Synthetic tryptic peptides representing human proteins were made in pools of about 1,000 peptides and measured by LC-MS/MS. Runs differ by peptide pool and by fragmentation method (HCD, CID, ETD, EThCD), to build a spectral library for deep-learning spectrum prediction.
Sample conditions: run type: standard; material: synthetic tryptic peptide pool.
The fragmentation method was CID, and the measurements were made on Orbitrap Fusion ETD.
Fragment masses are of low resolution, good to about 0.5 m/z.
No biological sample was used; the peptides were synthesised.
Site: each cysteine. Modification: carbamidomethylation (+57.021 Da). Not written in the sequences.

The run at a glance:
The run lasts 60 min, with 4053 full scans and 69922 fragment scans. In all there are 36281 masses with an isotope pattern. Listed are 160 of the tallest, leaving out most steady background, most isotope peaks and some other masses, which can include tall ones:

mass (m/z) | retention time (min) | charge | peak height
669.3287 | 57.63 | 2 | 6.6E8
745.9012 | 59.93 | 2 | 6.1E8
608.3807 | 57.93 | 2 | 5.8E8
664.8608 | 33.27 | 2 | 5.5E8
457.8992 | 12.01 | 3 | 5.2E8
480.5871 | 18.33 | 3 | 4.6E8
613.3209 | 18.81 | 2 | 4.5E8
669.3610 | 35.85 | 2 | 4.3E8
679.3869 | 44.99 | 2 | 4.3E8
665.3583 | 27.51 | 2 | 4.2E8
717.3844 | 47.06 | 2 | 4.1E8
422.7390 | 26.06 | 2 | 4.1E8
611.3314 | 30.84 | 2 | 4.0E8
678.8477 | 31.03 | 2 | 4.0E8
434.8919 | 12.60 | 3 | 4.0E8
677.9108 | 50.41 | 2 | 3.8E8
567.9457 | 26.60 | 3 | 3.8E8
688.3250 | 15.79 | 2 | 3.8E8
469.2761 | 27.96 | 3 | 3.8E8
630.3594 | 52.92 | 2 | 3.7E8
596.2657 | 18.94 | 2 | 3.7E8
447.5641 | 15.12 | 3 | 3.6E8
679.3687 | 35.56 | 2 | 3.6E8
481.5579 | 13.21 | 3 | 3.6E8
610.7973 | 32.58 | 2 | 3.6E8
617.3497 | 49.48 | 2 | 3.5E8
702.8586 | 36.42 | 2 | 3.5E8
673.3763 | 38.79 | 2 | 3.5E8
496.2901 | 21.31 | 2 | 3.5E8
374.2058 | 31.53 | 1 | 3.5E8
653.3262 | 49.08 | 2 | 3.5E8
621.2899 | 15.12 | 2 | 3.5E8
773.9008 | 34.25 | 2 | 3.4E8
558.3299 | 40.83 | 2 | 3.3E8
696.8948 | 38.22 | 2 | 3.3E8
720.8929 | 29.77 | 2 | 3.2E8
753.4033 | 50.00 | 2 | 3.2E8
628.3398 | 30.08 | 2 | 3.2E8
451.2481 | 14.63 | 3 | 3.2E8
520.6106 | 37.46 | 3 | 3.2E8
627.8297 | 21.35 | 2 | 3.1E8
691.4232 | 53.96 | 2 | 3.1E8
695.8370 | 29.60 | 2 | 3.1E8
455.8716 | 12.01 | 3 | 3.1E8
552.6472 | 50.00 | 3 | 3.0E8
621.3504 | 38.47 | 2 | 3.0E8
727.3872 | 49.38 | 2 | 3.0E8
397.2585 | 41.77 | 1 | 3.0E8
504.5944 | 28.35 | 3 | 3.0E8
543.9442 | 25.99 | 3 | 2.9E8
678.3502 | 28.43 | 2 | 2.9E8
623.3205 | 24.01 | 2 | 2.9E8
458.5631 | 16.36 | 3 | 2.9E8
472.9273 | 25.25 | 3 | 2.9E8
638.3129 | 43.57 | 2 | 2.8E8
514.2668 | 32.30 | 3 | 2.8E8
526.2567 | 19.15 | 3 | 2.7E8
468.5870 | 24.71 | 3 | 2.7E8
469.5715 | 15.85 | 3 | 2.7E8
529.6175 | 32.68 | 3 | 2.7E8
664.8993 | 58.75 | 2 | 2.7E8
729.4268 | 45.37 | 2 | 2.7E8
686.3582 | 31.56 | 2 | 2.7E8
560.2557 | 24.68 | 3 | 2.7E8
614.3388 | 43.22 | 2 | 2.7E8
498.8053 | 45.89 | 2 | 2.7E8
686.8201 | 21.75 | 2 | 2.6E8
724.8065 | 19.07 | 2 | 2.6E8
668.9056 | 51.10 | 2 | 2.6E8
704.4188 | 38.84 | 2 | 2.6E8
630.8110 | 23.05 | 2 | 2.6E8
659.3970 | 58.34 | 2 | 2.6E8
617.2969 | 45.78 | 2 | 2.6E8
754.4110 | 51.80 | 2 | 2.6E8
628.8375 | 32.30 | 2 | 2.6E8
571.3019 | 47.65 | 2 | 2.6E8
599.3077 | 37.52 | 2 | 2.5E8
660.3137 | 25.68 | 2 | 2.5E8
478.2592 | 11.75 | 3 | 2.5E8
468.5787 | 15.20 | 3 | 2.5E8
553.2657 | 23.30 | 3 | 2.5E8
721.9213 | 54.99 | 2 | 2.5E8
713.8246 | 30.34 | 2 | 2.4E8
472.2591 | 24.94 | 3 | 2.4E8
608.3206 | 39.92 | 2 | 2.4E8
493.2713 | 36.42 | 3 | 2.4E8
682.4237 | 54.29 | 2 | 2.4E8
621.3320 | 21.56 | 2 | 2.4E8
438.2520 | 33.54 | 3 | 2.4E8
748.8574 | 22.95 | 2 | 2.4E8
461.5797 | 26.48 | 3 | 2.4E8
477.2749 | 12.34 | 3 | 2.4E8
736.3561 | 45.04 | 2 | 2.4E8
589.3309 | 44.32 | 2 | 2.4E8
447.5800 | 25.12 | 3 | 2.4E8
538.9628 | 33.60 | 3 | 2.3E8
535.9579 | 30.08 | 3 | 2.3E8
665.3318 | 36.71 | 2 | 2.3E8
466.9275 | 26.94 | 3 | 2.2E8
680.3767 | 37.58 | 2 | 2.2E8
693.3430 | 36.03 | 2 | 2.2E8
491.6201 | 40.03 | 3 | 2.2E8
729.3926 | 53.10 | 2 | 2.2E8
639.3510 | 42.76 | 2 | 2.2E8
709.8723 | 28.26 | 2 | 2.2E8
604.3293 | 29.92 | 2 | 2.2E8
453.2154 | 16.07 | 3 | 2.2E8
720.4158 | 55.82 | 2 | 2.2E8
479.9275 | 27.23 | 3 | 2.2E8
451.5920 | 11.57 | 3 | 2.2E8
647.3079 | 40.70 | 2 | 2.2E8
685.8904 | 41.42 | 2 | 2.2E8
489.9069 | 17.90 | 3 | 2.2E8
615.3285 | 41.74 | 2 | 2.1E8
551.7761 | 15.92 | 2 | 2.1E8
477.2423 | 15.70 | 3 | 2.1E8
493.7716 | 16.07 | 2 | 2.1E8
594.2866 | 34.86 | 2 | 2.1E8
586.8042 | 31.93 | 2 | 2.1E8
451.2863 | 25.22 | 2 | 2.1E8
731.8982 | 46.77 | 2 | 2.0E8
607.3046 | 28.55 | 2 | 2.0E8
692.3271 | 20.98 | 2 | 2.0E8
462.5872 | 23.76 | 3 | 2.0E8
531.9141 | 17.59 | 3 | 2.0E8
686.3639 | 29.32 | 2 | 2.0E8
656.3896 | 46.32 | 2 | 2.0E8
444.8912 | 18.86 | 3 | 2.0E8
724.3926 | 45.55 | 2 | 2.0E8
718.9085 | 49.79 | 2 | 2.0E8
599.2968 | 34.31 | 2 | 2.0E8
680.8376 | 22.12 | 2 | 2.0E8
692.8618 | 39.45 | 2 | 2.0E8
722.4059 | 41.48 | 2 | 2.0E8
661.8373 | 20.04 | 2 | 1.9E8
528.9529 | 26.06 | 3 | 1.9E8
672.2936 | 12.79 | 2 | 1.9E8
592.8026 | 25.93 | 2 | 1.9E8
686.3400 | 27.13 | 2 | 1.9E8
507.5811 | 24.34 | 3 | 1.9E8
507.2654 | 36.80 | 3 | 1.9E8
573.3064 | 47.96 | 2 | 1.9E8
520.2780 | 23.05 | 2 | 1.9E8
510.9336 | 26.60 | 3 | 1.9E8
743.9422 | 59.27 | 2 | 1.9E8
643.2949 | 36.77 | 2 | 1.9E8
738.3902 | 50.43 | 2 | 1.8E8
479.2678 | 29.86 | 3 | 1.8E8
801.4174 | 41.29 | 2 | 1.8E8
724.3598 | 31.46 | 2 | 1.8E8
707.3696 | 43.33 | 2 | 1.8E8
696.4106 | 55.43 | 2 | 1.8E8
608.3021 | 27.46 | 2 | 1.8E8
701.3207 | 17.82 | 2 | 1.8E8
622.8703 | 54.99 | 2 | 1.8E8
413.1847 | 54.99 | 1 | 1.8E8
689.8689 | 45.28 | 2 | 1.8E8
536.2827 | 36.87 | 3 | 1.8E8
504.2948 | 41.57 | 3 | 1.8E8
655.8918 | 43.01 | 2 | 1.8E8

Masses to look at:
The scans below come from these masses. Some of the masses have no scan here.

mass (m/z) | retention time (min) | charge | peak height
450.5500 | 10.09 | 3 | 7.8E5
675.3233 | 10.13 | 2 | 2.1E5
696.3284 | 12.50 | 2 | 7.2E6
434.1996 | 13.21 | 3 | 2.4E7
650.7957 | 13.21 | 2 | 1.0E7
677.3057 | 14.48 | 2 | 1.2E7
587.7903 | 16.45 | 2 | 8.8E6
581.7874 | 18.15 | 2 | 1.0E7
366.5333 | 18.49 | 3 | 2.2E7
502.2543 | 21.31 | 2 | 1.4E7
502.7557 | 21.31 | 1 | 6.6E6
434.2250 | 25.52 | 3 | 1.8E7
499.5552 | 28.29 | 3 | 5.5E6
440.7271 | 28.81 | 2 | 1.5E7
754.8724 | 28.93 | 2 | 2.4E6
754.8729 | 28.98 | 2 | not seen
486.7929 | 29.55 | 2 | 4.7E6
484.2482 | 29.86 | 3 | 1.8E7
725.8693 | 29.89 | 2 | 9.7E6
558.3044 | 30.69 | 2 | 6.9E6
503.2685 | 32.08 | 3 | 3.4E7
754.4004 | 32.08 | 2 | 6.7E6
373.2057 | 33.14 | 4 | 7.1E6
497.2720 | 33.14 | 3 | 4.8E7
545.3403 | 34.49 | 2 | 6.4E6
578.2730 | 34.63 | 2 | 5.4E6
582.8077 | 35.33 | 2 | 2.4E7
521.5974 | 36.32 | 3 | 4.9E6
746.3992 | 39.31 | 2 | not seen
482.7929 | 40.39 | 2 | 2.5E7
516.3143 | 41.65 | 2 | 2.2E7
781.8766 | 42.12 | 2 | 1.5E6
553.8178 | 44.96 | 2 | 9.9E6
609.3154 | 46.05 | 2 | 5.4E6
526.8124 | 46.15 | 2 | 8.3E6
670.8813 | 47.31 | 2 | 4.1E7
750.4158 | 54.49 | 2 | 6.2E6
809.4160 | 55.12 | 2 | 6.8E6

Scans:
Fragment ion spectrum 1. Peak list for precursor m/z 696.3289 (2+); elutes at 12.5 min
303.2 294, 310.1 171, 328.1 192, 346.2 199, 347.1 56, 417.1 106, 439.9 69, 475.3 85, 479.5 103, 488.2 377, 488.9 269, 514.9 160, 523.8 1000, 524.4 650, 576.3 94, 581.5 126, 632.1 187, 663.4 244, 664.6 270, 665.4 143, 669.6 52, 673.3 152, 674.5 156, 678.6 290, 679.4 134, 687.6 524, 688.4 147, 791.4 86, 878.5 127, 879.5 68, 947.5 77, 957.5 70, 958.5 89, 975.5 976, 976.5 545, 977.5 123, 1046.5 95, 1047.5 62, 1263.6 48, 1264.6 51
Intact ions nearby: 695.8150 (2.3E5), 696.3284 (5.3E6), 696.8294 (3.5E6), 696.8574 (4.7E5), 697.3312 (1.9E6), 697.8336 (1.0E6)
Proposed peptide: [Acetyl]-STDAPSQSTGDRK
Confidence in the match: probable, 90%
Ions assigned: 303.2 y2; 328.1 b3-H2O; 346.2 b3; 417.1 b4; 439.9 y8(2+); 475.3 y4; 488.2 y9(2+); 514.9 y10-H2O(2+); 523.8 y10(2+); 576.3 y5; 581.5 y11(2+); 632.1 y12(2+); 663.4 y6; 687.6 parent-H2O(2+); 791.4 y7; 878.5 y8; 879.5 y8 M+1; 958.5 y9-NH3; 975.5 y9; 976.5 y9 M+1; 1046.5 y10; 1047.5 y10 M+1

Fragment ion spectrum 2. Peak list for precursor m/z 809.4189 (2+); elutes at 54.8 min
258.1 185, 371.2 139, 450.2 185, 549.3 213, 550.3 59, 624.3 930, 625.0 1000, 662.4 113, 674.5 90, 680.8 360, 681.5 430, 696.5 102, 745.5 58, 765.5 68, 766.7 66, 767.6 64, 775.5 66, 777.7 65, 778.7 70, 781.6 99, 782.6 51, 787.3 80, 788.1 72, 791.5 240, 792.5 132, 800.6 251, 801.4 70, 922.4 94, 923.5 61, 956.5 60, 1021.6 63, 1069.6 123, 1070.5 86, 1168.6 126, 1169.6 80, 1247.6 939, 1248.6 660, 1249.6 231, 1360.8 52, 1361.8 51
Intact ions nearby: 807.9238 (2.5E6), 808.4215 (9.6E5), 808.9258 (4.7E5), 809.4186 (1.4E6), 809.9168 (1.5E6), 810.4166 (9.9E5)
Proposed peptide: AWLPEVM[Oxidation]ILVCDR
Confidence in the match: confident, 99%
Ions assigned: 258.1 b2; 371.2 b3; 450.2 y3 or b4-H2O; 549.3 y4; 550.3 y4 M+1; 624.3 y10(2+); 662.4 y5; 680.8 y11(2+); 696.5 b6; 775.5 y6; 800.6 parent-H2O(2+); 922.4 y7; 923.5 y7 M+1; 956.5 b8; 1021.6 y8; 1069.6 b9; 1070.5 b9 M+1; 1168.6 b10; 1169.6 b10 M+1; 1247.6 y10; 1248.6 y10 M+1; 1360.8 y11; 1361.8 y11 M+1

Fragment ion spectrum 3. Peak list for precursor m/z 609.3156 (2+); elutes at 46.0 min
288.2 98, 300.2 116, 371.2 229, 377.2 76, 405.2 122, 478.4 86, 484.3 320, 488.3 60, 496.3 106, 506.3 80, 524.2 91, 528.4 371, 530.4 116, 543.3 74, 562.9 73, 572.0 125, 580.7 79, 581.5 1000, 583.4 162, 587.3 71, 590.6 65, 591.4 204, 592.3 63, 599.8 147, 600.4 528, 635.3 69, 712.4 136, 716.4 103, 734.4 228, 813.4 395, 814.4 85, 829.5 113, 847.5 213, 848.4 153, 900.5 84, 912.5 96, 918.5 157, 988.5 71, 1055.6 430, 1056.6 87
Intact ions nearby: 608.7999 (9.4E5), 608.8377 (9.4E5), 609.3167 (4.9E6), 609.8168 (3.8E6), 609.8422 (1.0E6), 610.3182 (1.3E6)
Proposed peptide: ASFVTEVLAHSG
Confidence in the match: confident, 99%
Ions assigned: 288.2 b3-H2O; 300.2 y3; 371.2 y4; 377.2 a4; 405.2 b4; 484.3 y5; 488.3 b5-H2O; 506.3 b5; 528.4 b10(2+); 530.4 y10(2+); 572.0 b11(2+); 583.4 y6; 600.4 parent-H2O(2+); 635.3 b6; 712.4 y7; 716.4 b7-H2O; 734.4 b7; 813.4 y8; 814.4 y8 M+1; 829.5 b8-H2O; 847.5 b8; 900.5 b9-H2O; 912.5 y9; 918.5 b9; 1055.6 b10; 1056.6 b10 M+1

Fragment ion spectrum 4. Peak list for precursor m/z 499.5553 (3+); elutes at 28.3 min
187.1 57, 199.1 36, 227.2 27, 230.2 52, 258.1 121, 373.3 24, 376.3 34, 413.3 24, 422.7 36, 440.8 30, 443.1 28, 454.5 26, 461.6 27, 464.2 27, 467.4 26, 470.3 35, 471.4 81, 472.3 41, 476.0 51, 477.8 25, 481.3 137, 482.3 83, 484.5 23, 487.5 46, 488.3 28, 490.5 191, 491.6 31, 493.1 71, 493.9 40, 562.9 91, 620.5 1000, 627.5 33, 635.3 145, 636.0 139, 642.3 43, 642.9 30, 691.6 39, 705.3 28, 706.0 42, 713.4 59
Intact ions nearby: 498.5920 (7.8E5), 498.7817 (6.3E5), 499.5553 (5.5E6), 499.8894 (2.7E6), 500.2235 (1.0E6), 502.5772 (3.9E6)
Proposed peptide: AWDDEETRDGFR
Confidence in the match: confident, 99%
Ions assigned: 230.2 a2; 258.1 b2; 373.3 b3; 376.3 y6(2+); 440.8 y7(2+); 562.9 y9(2+); 620.5 y10(2+); 713.4 y11(2+)

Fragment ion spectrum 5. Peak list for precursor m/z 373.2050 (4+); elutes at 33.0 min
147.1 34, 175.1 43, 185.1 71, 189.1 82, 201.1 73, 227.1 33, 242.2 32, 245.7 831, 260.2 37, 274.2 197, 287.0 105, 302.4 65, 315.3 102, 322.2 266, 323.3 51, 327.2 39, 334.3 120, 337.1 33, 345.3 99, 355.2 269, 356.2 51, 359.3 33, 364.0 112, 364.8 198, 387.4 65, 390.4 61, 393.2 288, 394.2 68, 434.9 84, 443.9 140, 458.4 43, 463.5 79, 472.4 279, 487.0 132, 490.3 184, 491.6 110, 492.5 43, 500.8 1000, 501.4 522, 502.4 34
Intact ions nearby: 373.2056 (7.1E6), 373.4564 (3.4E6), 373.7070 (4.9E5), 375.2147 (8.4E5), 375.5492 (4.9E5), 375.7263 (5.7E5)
Proposed peptide: RKPFDEIGGPAFR
Confidence in the match: confident, 99%
Ions assigned: 175.1 y1; 245.7 y4(2+); 274.2 y5(2+); 322.2 y2; 359.3 y7(2+); 387.4 b6(2+); 393.2 y3; 394.2 y3 M+1; 434.9 b7-H2O(2+); 443.9 b7(2+); 490.3 y4; 500.8 b9(2+)

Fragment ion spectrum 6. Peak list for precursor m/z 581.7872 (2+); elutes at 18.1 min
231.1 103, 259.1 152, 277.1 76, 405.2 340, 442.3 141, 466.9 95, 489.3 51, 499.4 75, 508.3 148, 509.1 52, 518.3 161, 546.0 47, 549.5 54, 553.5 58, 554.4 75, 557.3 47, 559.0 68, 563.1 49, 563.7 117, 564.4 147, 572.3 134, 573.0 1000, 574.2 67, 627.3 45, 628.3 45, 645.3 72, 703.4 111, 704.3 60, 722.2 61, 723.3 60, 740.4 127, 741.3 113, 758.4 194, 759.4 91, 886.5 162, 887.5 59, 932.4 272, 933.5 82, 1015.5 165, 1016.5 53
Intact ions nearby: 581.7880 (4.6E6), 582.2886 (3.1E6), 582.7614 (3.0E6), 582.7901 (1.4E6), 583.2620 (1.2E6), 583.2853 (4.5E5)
Proposed peptide: TETQNALKEE
Confidence in the match: confident, 99%
Ions assigned: 231.1 b2; 259.1 y2-H2O; 277.1 y2; 405.2 y3; 442.3 b4-H2O; 466.9 y8(2+); 508.3 b9(2+); 518.3 y4; 557.3 b5-NH3; 572.3 y5-NH3; 573.0 parent-H2O(2+); 574.2 b5; 627.3 b6-H2O; 628.3 b6-NH3; 645.3 b6; 703.4 y6; 704.3 y6 M+1; 740.4 b7-H2O; 758.4 b7; 759.4 b7 M+1; 886.5 b8; 887.5 b8 M+1; 932.4 y8; 933.5 y8 M+1; 1015.5 b9; 1016.5 b9 M+1

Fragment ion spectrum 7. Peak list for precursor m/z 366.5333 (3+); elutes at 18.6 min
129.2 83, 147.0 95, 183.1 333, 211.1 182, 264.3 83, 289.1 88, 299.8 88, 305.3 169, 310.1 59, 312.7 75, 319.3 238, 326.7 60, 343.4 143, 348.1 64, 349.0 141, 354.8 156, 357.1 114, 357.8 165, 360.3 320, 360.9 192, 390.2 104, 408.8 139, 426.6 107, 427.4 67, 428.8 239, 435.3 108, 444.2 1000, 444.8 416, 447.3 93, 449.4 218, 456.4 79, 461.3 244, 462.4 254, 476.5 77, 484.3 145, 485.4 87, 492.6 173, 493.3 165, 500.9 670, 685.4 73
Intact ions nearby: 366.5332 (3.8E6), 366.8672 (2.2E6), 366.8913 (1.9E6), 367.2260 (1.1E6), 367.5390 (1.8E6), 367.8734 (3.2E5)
Proposed peptide: PLAMSHASGVK
Confidence in the match: confident, 99%
Ions assigned: 147.0 y1; 183.1 a2; 211.1 b2; 299.8 y6(2+); 310.1 b6-H2O(2+); 319.3 b6(2+); 343.4 y7(2+); 354.8 b7(2+); 360.9 parent-H2O(3+); 390.2 y4; 408.8 y8(2+); 426.6 b9(2+); 444.2 y9(2+); 461.3 y5; 476.5 b10(2+); 500.9 y10(2+); 685.4 y7

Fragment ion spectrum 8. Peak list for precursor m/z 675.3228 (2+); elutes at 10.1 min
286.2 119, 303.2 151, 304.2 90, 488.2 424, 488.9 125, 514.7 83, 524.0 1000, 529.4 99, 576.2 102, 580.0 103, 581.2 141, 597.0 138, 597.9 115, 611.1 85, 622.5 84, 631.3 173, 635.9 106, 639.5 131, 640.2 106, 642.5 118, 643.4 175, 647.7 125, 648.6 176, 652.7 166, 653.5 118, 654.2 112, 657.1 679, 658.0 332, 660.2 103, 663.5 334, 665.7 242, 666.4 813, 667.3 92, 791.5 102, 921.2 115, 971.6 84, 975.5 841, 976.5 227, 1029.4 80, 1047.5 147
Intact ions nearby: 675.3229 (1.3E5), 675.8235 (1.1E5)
Compared with scan 1, this peptide measures about 42.01 Da lighter. Shared peaks include that scan's y2, y5, y6, y7, y9, y9(2+), y10(2+) and y11(2+).
Proposed peptide: STDAPSQSTGDRK
Confidence in the match: confident, 99%
Ions assigned: 286.2 b3-H2O or y2-NH3; 303.2 y2; 488.2 y9(2+); 524.0 y10(2+); 576.2 y5; 581.2 y11(2+); 663.5 y6; 666.4 parent-H2O(2+); 791.5 y7; 975.5 y9; 976.5 y9 M+1; 1029.4 b11-H2O; 1047.5 b11

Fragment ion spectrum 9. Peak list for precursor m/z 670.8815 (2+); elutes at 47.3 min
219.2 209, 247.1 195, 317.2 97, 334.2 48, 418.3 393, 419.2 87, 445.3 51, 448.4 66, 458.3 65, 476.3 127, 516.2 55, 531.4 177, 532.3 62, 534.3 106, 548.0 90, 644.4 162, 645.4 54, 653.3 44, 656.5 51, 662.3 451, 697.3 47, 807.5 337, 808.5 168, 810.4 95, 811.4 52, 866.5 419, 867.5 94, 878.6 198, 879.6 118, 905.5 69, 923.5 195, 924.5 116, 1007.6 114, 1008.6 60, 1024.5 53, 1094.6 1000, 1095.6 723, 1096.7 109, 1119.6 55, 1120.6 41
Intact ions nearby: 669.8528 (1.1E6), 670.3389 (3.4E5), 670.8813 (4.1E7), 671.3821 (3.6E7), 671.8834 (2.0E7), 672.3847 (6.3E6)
Proposed peptide: FVSEAYLITLGK
Confidence in the match: possible, 50%
Competing matches: FVSEAYLLTLGK - possible, 50%
The I/L forms fit the peaks equally well.
Ions assigned (best match): 219.2 a2; 247.1 b2; 317.2 y3; 334.2 b3; 418.3 y4; 419.2 y4 M+1; 445.3 b4-H2O; 516.2 b5-H2O; 531.4 y5; 532.3 y5 M+1; 534.3 b5; 548.0 y10(2+); 644.4 y6; 645.4 y6 M+1; 662.3 parent-H2O(2+); 697.3 b6; 807.5 y7; 808.5 y7 M+1; 810.4 b7; 811.4 b7 M+1; 878.6 y8; 879.6 y8 M+1; 905.5 b8-H2O; 923.5 b8; 924.5 b8 M+1; 1007.6 y9; 1008.6 y9 M+1; 1024.5 b9; 1094.6 y10; 1095.6 y10 M+1; 1119.6 b10-H2O

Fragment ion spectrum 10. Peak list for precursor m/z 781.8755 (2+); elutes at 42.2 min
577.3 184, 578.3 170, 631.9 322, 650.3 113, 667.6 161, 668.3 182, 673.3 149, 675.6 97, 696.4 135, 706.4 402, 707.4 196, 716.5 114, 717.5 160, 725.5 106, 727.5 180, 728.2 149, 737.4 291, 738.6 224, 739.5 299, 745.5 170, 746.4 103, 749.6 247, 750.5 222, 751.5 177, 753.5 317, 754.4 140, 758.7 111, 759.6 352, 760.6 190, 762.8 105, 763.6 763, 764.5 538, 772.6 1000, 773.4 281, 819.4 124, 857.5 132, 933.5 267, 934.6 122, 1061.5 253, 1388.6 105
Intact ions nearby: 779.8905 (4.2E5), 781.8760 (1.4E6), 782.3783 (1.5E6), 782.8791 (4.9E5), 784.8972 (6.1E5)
Proposed peptide: LDCIQNLECEIR
Confidence in the match: confident, 99%
Ions assigned: 577.3 y4; 706.4 y5; 707.4 y5 M+1; 716.5 y11-H2O(2+) or a6; 725.5 y11(2+); 727.5 b6-NH3; 772.6 parent-H2O(2+); 819.4 y6; 857.5 b7; 933.5 y7; 934.6 y7 M+1; 1061.5 y8; 1388.6 b11

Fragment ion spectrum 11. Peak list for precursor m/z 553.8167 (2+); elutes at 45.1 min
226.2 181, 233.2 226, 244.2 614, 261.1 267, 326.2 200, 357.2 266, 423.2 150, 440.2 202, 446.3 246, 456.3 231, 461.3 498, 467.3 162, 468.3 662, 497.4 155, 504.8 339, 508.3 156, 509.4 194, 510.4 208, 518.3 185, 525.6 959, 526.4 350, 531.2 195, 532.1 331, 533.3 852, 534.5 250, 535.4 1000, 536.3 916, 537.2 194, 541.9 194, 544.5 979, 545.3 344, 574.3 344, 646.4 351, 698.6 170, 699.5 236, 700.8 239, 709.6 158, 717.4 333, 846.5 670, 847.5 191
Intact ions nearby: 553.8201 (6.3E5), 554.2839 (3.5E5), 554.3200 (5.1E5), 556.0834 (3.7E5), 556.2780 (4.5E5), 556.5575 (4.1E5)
Proposed peptide: FLEAISSALR
Confidence in the match: confident, 99%
Ions assigned: 233.2 a2; 261.1 b2; 446.3 y4; 461.3 b4; 533.3 y5; 534.5 y5 M+1; 544.5 parent-H2O(2+); 574.3 b5; 646.4 y6; 717.4 y7; 846.5 y8; 847.5 y8 M+1

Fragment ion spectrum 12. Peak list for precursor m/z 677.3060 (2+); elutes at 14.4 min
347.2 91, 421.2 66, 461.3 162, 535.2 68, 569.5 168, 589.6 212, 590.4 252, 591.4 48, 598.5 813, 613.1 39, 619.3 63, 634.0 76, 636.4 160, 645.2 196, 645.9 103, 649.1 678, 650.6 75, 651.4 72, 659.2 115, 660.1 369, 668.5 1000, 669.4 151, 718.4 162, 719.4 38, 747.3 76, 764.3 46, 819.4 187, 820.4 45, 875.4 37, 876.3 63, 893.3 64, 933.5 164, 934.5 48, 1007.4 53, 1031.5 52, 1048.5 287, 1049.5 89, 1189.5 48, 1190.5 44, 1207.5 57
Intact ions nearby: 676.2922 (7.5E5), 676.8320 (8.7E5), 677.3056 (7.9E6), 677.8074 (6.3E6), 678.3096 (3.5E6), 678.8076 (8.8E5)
Proposed peptide: SAM[Oxidation]DNTQENSLK
Confidence in the match: confident, 99%
Ions assigned: 347.2 y3; 421.2 b4; 461.3 y4; 535.2 b5; 590.4 y5; 591.4 y5 M+1; 598.5 y10(2+); 619.3 b6-NH3; 634.0 y11(2+); 636.4 b6; 668.5 parent-H2O(2+); 718.4 y6; 719.4 y6 M+1; 747.3 b7-NH3; 764.3 b7; 819.4 y7; 820.4 y7 M+1; 875.4 b8-H2O; 876.3 b8-NH3; 893.3 b8; 933.5 y8; 934.5 y8 M+1; 1007.4 b9; 1031.5 y9-NH3; 1048.5 y9; 1049.5 y9 M+1; 1189.5 b11-H2O; 1207.5 b11

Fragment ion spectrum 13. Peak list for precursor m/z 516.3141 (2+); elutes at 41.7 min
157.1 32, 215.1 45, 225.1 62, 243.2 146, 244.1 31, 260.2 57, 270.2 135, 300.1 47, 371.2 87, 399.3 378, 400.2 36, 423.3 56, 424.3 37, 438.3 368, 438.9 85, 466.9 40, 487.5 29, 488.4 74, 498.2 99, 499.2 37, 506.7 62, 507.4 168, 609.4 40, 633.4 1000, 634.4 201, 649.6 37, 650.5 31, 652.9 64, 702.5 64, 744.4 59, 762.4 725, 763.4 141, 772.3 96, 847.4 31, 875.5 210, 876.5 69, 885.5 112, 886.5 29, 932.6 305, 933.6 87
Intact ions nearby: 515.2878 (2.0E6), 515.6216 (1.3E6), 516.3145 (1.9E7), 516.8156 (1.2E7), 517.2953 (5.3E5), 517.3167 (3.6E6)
Proposed peptide: VGIEPLYIK
Confidence in the match: confident, 99%
Ions assigned: 157.1 b2; 243.2 y2-NH3; 260.2 y2; 270.2 b3; 371.2 a4; 399.3 b4; 400.2 b4 M+1; 423.3 y3; 438.3 y7(2+); 466.9 y8(2+); 507.4 parent-H2O(2+); 609.4 b6; 633.4 y5; 634.4 y5 M+1; 762.4 y6; 763.4 y6 M+1; 772.3 b7; 875.5 y7; 876.5 y7 M+1; 885.5 b8; 886.5 b8 M+1; 932.6 y8; 933.6 y8 M+1

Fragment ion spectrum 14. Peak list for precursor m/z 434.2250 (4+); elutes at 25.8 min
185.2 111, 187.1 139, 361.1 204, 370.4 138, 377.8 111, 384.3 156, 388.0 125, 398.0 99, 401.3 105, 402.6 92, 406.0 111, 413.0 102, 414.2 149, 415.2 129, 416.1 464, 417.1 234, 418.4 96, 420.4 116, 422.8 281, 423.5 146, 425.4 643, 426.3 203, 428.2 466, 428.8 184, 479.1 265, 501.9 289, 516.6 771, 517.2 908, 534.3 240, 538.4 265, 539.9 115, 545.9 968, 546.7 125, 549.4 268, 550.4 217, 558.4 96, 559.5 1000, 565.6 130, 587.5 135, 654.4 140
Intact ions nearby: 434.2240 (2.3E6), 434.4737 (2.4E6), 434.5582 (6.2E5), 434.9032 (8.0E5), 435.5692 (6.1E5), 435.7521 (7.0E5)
Proposed peptide: unknown

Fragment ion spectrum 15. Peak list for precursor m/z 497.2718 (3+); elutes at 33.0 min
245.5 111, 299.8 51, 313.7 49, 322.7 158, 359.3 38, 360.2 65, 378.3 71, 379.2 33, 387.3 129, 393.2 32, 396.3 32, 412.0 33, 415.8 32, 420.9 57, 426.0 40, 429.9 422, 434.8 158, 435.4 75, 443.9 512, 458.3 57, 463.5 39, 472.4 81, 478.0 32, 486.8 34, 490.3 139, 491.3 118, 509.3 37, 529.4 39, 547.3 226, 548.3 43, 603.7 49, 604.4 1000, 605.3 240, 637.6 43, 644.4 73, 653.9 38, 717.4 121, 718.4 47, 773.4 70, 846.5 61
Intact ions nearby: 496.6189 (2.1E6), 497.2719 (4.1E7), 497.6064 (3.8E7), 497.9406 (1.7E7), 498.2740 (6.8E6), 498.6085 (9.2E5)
Same neutral mass as scan 5, at another charge and at about the same time. Recurring here: that scan's b6(2+), b7(2+), y3, y4 and y7(2+).
Proposed peptide: RKPFDEIGGPAFR
Confidence in the match: confident, 99%
Ions assigned: 322.7 b5(2+); 359.3 y7(2+); 387.3 b6(2+); 393.2 y3; 434.8 b7-H2O(2+); 443.9 b7(2+); 472.4 b8(2+) or y9-H2O(2+); 490.3 y4; 529.4 b4; 547.3 y5; 548.3 y5 M+1; 604.4 y6; 605.3 y6 M+1; 644.4 b5; 717.4 y7; 718.4 y7 M+1; 773.4 b6; 846.5 y8

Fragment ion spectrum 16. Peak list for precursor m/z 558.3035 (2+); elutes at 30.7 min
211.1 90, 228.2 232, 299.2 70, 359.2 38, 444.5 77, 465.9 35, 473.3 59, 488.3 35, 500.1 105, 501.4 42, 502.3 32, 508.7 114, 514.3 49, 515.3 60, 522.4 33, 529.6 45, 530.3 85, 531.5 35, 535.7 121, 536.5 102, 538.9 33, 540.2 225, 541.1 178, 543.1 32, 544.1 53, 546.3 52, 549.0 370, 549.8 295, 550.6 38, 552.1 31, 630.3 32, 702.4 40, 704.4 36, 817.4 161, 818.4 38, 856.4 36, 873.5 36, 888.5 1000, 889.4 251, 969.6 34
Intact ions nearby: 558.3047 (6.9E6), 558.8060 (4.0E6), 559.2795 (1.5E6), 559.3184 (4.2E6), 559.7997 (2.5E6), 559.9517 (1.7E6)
Proposed peptide: VQADDVEVLK
Confidence in the match: confident, 99%
Ions assigned: 211.1 b2-NH3; 228.2 b2; 299.2 b3; 359.2 y3; 488.3 y4; 508.7 y9(2+); 549.0 parent-H2O(2+); 702.4 y6; 817.4 y7; 818.4 y7 M+1; 856.4 b8; 888.5 y8; 889.4 y8 M+1; 969.6 b9

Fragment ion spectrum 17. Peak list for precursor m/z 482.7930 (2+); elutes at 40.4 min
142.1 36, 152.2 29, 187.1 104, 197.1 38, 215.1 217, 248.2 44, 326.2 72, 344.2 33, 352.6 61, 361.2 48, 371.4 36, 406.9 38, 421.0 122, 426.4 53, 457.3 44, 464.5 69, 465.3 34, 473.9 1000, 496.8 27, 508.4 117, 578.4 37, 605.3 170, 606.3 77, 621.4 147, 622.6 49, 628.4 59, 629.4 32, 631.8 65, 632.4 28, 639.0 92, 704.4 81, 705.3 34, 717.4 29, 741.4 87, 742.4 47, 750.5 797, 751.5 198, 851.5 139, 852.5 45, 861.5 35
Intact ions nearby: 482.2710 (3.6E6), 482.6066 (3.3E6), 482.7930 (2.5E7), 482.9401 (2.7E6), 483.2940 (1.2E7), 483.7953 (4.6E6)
Proposed peptide: LTELFITK
Confidence in the match: confident, 99%
Ions assigned: 187.1 a2; 197.1 b2-H2O; 215.1 b2; 248.2 y2; 326.2 b3-H2O; 361.2 y3; 426.4 y7(2+); 457.3 b4; 473.9 parent-H2O(2+); 508.4 y4; 621.4 y5; 622.6 y5 M+1; 717.4 b6; 750.5 y6; 751.5 y6 M+1; 851.5 y7; 852.5 y7 M+1

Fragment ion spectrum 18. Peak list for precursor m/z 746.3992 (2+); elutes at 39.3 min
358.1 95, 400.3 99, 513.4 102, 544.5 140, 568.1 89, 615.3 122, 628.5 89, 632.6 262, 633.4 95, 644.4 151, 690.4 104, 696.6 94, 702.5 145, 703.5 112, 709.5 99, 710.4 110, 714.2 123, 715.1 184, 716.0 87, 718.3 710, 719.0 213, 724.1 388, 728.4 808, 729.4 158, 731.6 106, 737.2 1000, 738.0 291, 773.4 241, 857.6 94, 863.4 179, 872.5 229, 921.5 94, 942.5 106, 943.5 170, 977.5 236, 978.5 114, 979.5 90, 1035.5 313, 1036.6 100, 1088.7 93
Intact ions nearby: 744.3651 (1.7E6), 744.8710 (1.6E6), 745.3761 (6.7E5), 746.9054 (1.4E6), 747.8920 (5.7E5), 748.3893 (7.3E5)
Proposed peptide: VEEVYVEMLKPR
Confidence in the match: confident, 99%
Ions assigned: 358.1 b3; 400.3 y3; 513.4 y4; 568.1 y9(2+); 632.6 y10(2+); 644.4 y5; 737.2 parent-H2O(2+); 773.4 y6; 872.5 y7; 1035.5 y8; 1036.6 y8 M+1

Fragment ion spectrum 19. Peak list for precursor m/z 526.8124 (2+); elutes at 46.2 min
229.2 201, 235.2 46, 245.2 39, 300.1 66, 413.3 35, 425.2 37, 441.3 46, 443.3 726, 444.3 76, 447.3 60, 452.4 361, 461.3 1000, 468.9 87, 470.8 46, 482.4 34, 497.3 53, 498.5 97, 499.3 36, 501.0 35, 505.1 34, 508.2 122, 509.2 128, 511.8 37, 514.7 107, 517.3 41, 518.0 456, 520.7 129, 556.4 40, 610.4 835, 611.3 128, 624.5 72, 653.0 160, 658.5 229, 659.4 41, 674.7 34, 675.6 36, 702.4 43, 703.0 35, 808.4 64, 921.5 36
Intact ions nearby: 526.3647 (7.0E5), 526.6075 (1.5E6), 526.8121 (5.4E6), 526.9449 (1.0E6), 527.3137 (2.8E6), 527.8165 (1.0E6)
Proposed peptide: GRDPALPTLL
Confidence in the match: confident, 99%
Ions assigned: 245.2 y2; 425.2 y4-H2O; 443.3 y4; 444.3 y4 M+1; 461.3 b9(2+); 497.3 b5; 498.5 y9(2+); 518.0 parent-H2O(2+); 556.4 y5; 610.4 b6; 611.3 b6 M+1; 808.4 b8; 921.5 b9

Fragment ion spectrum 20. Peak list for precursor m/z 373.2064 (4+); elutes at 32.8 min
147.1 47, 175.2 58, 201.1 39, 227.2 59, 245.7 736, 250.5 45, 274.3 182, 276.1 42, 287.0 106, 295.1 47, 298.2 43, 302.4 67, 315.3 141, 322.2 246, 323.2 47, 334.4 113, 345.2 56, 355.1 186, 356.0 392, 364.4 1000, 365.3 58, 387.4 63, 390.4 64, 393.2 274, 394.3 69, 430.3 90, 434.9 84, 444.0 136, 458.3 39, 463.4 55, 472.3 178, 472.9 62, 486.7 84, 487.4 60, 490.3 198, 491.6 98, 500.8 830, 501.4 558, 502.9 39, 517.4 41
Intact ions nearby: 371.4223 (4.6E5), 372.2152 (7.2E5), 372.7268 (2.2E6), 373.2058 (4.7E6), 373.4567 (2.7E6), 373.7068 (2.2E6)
The same neutral mass as scan 15, at another charge and at about the same time. The peaks in common include that scan's b6(2+), b7(2+), y3 and y4.
Proposed peptide: RKPFDEIGGPAFR
Confidence in the match: confident, 99%
Ions assigned: 175.2 y1; 245.7 y4(2+); 274.3 y5(2+); 322.2 y2; 334.4 b9(3+); 364.4 b3-H2O; 365.3 b3-H2O M+1; 387.4 b6(2+); 393.2 y3; 394.3 y3 M+1; 434.9 b7-H2O(2+); 444.0 b7(2+); 490.3 y4; 500.8 b9(2+)

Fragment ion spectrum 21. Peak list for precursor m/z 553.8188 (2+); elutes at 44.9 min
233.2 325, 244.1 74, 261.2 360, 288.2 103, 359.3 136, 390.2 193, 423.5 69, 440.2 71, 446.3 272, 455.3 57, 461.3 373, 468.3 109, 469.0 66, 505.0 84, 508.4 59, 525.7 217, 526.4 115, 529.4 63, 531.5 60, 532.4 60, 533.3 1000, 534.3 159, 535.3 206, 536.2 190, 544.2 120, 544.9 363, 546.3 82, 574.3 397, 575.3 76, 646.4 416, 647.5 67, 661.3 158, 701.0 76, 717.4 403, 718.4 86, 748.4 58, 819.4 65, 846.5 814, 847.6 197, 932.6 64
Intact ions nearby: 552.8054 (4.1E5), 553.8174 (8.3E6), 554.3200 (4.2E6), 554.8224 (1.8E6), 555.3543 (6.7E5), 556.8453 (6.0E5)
The same precursor as scan 11 and at about the same time. Recurring here: scan 11's b2, b4, b5, y4, y5, y6, y7 and y8.
Proposed peptide: FLEAISSALR
Confidence in the match: confident, 99%
Ions assigned: 233.2 a2; 244.1 b2-NH3; 261.2 b2; 288.2 y2; 359.3 y3 or y7(2+); 390.2 b3; 446.3 y4; 461.3 b4; 533.3 y5; 534.3 y5 M+1; 544.9 parent-H2O(2+); 546.3 a5; 574.3 b5; 575.3 b5 M+1; 646.4 y6; 647.5 y6 M+1; 661.3 b6; 717.4 y7; 718.4 y7 M+1; 748.4 b7; 819.4 b8; 846.5 y8; 847.6 y8 M+1; 932.6 b9

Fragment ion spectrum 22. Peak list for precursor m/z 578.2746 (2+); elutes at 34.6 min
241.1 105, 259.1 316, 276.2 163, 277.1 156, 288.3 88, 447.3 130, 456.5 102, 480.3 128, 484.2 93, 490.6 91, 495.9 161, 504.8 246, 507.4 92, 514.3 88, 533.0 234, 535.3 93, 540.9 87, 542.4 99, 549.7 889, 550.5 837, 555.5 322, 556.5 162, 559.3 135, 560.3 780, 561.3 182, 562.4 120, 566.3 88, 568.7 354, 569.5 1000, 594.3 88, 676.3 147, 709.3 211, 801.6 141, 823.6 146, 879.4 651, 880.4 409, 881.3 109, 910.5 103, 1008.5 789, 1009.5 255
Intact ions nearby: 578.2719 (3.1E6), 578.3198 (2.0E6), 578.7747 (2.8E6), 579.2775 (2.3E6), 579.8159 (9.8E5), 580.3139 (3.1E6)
Proposed peptide: FKGFNDGLEE
Confidence in the match: confident, 98%
Ions assigned: 259.1 b2-NH3 or y2-H2O; 276.2 b2; 277.1 y2; 447.3 y4; 480.3 b4; 504.8 y9(2+) or b9(2+); 566.3 a5; 569.5 parent-H2O(2+); 594.3 b5; 676.3 y6; 709.3 b6; 879.4 b8; 880.4 y8; 881.3 y8 M+1; 1008.5 y9; 1009.5 y9 M+1

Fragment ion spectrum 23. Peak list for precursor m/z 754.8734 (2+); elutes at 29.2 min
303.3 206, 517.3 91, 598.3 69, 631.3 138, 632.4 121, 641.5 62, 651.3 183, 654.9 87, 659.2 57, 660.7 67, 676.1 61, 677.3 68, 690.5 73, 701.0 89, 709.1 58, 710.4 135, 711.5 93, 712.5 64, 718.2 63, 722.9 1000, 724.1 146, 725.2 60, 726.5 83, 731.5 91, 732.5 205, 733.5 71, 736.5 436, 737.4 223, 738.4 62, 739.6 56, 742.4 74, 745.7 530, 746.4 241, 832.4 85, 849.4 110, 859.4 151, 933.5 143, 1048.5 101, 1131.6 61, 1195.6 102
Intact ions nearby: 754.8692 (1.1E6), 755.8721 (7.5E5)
Proposed peptide: [Acetyl]-GTIM[Oxidation]DTTVDVDKR
Confidence in the match: likely, 70%
Ions assigned: 303.3 y2; 517.3 y4; 598.3 y10(2+); 632.4 y5; 654.9 y11(2+); 659.2 b6-H2O; 677.3 b6; 731.5 y6; 745.7 parent-H2O(2+); 832.4 y7; 849.4 a8; 859.4 b8-H2O; 933.5 y8; 1048.5 y9; 1195.6 y10

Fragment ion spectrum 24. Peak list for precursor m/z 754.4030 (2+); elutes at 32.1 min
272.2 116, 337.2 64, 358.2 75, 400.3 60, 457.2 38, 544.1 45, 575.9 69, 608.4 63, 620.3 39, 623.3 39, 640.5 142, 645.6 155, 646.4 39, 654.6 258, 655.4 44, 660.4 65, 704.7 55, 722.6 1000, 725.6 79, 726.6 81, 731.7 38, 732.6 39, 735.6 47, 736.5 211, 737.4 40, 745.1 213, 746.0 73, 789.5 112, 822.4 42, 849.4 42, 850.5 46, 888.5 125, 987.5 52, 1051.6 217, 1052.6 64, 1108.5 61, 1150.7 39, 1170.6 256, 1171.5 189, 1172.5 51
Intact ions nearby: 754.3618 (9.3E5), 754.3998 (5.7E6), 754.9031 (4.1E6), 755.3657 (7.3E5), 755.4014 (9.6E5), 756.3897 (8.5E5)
Against scan 18, this peptide measures about 16.01 Da heavier. Shared peaks include scan 18's b3 and y3. Shifted by that mass, divided by the ion's charge: that scan's y5 to 660.4, y6 to 789.5, y7 to 888.5, y8 to 1051.6, y9(2+) to 575.9.
Proposed peptide: VEEVYVEM[Oxidation]LKPR
Confidence in the match: confident, 99%
Ions assigned: 272.2 y2; 358.2 b3; 400.3 y3; 457.2 b4; 575.9 y9(2+); 620.3 b5; 640.5 y10(2+); 660.4 y5; 745.1 parent-H2O(2+); 789.5 y6; 888.5 y7; 1051.6 y8; 1052.6 y8 M+1; 1108.5 b9; 1150.7 y9

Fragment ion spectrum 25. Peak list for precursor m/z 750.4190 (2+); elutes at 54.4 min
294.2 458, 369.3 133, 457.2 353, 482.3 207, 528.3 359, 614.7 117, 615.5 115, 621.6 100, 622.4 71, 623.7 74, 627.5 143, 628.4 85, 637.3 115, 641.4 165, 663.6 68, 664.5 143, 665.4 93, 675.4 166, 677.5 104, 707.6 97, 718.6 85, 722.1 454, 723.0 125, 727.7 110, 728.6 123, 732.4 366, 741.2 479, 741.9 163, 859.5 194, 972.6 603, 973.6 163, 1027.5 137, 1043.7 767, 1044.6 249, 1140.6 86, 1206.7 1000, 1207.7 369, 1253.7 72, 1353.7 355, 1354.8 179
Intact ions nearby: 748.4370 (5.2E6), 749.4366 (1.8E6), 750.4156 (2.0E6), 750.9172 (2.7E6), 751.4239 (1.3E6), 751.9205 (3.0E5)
Proposed peptide: VFLLKEELAYFQ
Confidence in the match: confident, 99%
Ions assigned: 294.2 y2; 457.2 y3; 528.3 y4; 627.5 y10(2+); 641.4 y5; 677.5 b11(2+); 741.2 parent-H2O(2+); 859.5 b7; 972.6 b8; 973.6 b8 M+1; 1027.5 y8; 1043.7 b9; 1044.6 b9 M+1; 1140.6 y9; 1206.7 b10; 1207.7 b10 M+1; 1253.7 y10; 1353.7 b11; 1354.8 b11 M+1

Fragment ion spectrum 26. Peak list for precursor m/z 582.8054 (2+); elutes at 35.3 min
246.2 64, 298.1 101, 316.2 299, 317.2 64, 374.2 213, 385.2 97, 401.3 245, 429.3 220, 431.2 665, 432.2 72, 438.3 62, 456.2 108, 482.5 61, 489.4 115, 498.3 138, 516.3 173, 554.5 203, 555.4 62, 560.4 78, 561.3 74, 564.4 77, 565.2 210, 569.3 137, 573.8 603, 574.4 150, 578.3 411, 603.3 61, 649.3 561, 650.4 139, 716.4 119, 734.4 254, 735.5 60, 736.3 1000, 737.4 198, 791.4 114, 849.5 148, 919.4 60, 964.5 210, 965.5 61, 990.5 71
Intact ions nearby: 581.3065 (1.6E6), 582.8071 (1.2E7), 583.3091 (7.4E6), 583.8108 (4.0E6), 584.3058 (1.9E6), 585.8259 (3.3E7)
Proposed peptide: LSDLSAFGGAAR
Confidence in the match: confident, 99%
Ions assigned: 246.2 y2; 298.1 b3-H2O; 316.2 b3; 317.2 y3; 374.2 y4; 401.3 a4; 429.3 b4; 431.2 y5; 432.2 y5 M+1; 498.3 b5-H2O; 516.3 b5; 560.4 y6-H2O; 569.3 b6-H2O; 573.8 parent-H2O(2+); 578.3 y6; 649.3 y7; 650.4 y7 M+1; 716.4 b7-H2O; 734.4 b7; 735.5 b7 M+1; 736.3 y8; 737.4 y8 M+1; 791.4 b8; 849.5 y9; 919.4 b10; 964.5 y10; 965.5 y10 M+1; 990.5 b11

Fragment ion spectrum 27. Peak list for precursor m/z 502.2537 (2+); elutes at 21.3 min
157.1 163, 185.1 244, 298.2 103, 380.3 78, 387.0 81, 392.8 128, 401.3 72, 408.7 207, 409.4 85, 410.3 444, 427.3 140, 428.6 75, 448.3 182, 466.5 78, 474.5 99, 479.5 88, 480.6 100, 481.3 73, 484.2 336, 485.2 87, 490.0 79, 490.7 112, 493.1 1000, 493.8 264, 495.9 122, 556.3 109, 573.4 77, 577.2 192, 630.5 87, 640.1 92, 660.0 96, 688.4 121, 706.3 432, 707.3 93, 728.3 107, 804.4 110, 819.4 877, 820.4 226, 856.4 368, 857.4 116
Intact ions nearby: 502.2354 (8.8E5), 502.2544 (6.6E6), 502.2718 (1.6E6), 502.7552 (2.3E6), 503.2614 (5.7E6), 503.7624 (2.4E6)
Proposed peptide: AIIEEGDKE
Confidence in the match: confident, 99%
Ions assigned: 157.1 a2; 185.1 b2; 298.2 b3; 401.3 y7-H2O(2+); 410.3 y7(2+); 427.3 b4; 448.3 y4; 493.1 parent-H2O(2+); 556.3 b5; 577.2 y5; 706.3 y6; 707.3 y6 M+1; 728.3 b7; 819.4 y7; 820.4 y7 M+1; 856.4 b8; 857.4 b8 M+1

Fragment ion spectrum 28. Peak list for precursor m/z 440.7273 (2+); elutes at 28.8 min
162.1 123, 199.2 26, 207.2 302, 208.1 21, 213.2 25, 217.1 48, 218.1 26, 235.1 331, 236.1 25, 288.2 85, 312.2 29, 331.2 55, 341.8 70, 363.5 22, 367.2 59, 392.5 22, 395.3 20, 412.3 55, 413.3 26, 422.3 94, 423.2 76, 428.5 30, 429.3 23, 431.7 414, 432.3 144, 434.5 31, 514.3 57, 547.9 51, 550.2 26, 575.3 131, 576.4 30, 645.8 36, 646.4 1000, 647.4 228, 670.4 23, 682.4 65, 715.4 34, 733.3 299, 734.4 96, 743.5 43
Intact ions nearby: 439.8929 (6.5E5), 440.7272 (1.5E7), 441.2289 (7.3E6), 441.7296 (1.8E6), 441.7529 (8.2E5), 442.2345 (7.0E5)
Proposed peptide: FSAEDIAK
Confidence in the match: confident, 99%
Ions assigned: 207.2 a2; 217.1 b2-H2O; 235.1 b2; 288.2 b3-H2O; 331.2 y3; 367.2 y7(2+); 431.7 parent-H2O(2+); 550.2 b5; 575.3 y5; 576.4 y5 M+1; 646.4 y6; 647.4 y6 M+1; 715.4 y7-H2O; 733.3 y7; 734.4 b7

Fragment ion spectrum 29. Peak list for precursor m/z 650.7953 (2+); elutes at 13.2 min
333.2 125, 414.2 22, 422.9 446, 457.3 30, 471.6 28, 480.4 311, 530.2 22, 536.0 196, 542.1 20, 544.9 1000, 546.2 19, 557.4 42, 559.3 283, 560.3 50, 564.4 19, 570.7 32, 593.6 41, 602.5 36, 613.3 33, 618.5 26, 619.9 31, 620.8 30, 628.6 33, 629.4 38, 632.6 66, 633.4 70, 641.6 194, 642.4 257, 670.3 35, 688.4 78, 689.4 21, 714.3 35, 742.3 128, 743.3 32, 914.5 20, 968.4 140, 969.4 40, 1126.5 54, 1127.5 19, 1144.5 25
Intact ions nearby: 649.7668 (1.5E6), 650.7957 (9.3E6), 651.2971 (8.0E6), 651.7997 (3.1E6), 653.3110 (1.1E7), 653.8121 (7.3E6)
Proposed peptide: PDEDREPESAR
Confidence in the match: confident, 99%
Ions assigned: 333.2 y3; 422.9 y7(2+); 457.3 b4; 480.4 y8(2+); 536.0 y9-H2O(2+); 544.9 y9(2+); 559.3 y5; 560.3 y5 M+1; 602.5 y10(2+); 613.3 b5; 641.6 parent-H2O(2+); 670.3 y6-H2O; 688.4 y6; 689.4 y6 M+1; 714.3 a6; 742.3 b6; 743.3 b6 M+1; 968.4 b8; 969.4 b8 M+1; 1126.5 b10; 1127.5 b10 M+1

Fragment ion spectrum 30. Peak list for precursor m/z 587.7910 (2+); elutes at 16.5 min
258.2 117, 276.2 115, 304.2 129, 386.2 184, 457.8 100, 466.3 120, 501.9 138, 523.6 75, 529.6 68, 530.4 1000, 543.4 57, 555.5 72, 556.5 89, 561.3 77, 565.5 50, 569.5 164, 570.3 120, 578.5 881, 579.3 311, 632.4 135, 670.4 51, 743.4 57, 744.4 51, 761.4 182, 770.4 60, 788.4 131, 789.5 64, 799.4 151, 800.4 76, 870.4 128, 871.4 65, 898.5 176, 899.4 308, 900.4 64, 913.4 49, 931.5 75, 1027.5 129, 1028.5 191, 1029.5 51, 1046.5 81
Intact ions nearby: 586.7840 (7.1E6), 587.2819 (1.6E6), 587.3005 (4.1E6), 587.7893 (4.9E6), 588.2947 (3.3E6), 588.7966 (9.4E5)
Proposed peptide: DGAGLEAREEK
Confidence in the match: confident, 99%
Ions assigned: 258.2 y2-H2O; 276.2 y2; 386.2 a5 or b8(2+); 466.3 y8(2+); 501.9 y9(2+); 530.4 y10(2+); 561.3 y4; 578.5 parent-H2O(2+); 632.4 y5; 743.4 y6-H2O; 761.4 y6; 770.4 b8; 899.4 b9; 900.4 b9 M+1; 913.4 y8-H2O; 931.5 y8; 1028.5 b10; 1029.5 b10 M+1

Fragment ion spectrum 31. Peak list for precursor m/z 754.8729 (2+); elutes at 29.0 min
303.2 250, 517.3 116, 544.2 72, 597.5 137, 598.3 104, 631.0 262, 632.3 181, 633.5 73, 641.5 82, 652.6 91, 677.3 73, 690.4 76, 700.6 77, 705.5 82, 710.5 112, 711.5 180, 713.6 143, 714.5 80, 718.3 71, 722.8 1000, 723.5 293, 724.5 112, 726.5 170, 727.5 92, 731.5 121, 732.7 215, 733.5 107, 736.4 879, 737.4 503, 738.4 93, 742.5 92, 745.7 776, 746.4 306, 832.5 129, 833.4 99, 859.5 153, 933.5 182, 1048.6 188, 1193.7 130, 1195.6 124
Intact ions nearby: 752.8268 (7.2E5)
Proposed peptide: [Acetyl]-GTIM[Oxidation]DTTVDVDKR
Confidence in the match: likely, 80%
Ions assigned: 303.2 y2; 517.3 y4; 632.3 y5; 633.5 y5 M+1; 677.3 b6; 705.5 y12(2+); 731.5 y6; 745.7 parent-H2O(2+); 832.5 y7; 859.5 b8-H2O; 933.5 y8; 1048.6 y9; 1195.6 y10

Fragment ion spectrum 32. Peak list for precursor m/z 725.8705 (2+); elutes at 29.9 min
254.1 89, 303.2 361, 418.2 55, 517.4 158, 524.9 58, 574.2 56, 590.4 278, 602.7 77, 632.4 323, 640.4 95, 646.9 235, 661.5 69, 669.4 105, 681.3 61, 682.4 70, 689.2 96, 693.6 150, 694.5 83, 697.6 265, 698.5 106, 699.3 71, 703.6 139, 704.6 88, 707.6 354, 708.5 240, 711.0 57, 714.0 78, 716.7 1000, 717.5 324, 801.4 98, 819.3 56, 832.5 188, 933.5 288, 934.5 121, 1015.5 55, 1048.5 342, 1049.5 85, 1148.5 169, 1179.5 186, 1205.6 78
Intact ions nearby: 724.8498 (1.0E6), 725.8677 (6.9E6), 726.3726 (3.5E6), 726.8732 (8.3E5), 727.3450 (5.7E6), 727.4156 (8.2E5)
Proposed peptide: GTIMDTTVDVDKR
Confidence in the match: confident, 99%
Ions assigned: 254.1 b3-H2O; 303.2 y2; 418.2 y3; 517.4 y4; 524.9 y9(2+); 590.4 y10(2+); 632.4 y5; 646.9 y11(2+); 697.6 y12(2+); 716.7 parent-H2O(2+); 801.4 b8-H2O; 819.3 b8; 832.5 y7; 933.5 y8; 1015.5 b10-H2O; 1048.5 y9; 1049.5 y9 M+1; 1148.5 b11; 1179.5 y10

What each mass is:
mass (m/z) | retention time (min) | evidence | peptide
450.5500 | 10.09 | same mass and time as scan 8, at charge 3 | STDAPSQSTGDRK
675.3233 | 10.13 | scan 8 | STDAPSQSTGDRK
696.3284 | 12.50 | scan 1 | [Acetyl]-STDAPSQSTGDRK
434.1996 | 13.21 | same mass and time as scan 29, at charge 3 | PDEDREPESAR
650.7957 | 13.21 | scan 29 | PDEDREPESAR
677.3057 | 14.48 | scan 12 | SAM[Oxidation]DNTQENSLK
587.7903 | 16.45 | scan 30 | DGAGLEAREEK
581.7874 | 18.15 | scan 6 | TETQNALKEE
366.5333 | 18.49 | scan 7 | PLAMSHASGVK
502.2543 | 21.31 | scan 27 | AIIEEGDKE
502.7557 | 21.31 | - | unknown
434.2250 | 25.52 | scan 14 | unknown
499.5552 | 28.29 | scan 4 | AWDDEETRDGFR
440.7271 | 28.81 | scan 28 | FSAEDIAK
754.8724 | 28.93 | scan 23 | [Acetyl]-GTIM[Oxidation]DTTVDVDKR (uncertain)
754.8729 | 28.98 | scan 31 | [Acetyl]-GTIM[Oxidation]DTTVDVDKR (uncertain)
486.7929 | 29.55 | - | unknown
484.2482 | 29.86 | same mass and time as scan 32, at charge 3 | GTIMDTTVDVDKR
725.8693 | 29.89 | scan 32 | GTIMDTTVDVDKR
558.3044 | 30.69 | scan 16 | VQADDVEVLK
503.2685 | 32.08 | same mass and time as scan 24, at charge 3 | VEEVYVEM[Oxidation]LKPR
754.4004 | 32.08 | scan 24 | VEEVYVEM[Oxidation]LKPR
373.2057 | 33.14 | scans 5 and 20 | RKPFDEIGGPAFR
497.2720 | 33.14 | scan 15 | RKPFDEIGGPAFR
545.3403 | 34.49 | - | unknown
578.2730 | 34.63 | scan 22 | FKGFNDGLEE
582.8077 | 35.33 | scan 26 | LSDLSAFGGAAR
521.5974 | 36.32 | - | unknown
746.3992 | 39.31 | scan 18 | VEEVYVEMLKPR
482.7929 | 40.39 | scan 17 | LTELFITK
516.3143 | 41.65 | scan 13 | VGIEPLYIK
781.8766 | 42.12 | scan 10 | LDCIQNLECEIR
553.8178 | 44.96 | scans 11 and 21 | FLEAISSALR
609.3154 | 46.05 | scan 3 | ASFVTEVLAHSG
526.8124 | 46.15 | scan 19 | GRDPALPTLL
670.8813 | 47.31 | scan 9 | FVSEAYLITLGK (I or L uncertain)
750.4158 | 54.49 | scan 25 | VFLLKEELAYFQ
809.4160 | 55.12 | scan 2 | AWLPEVM[Oxidation]ILVCDR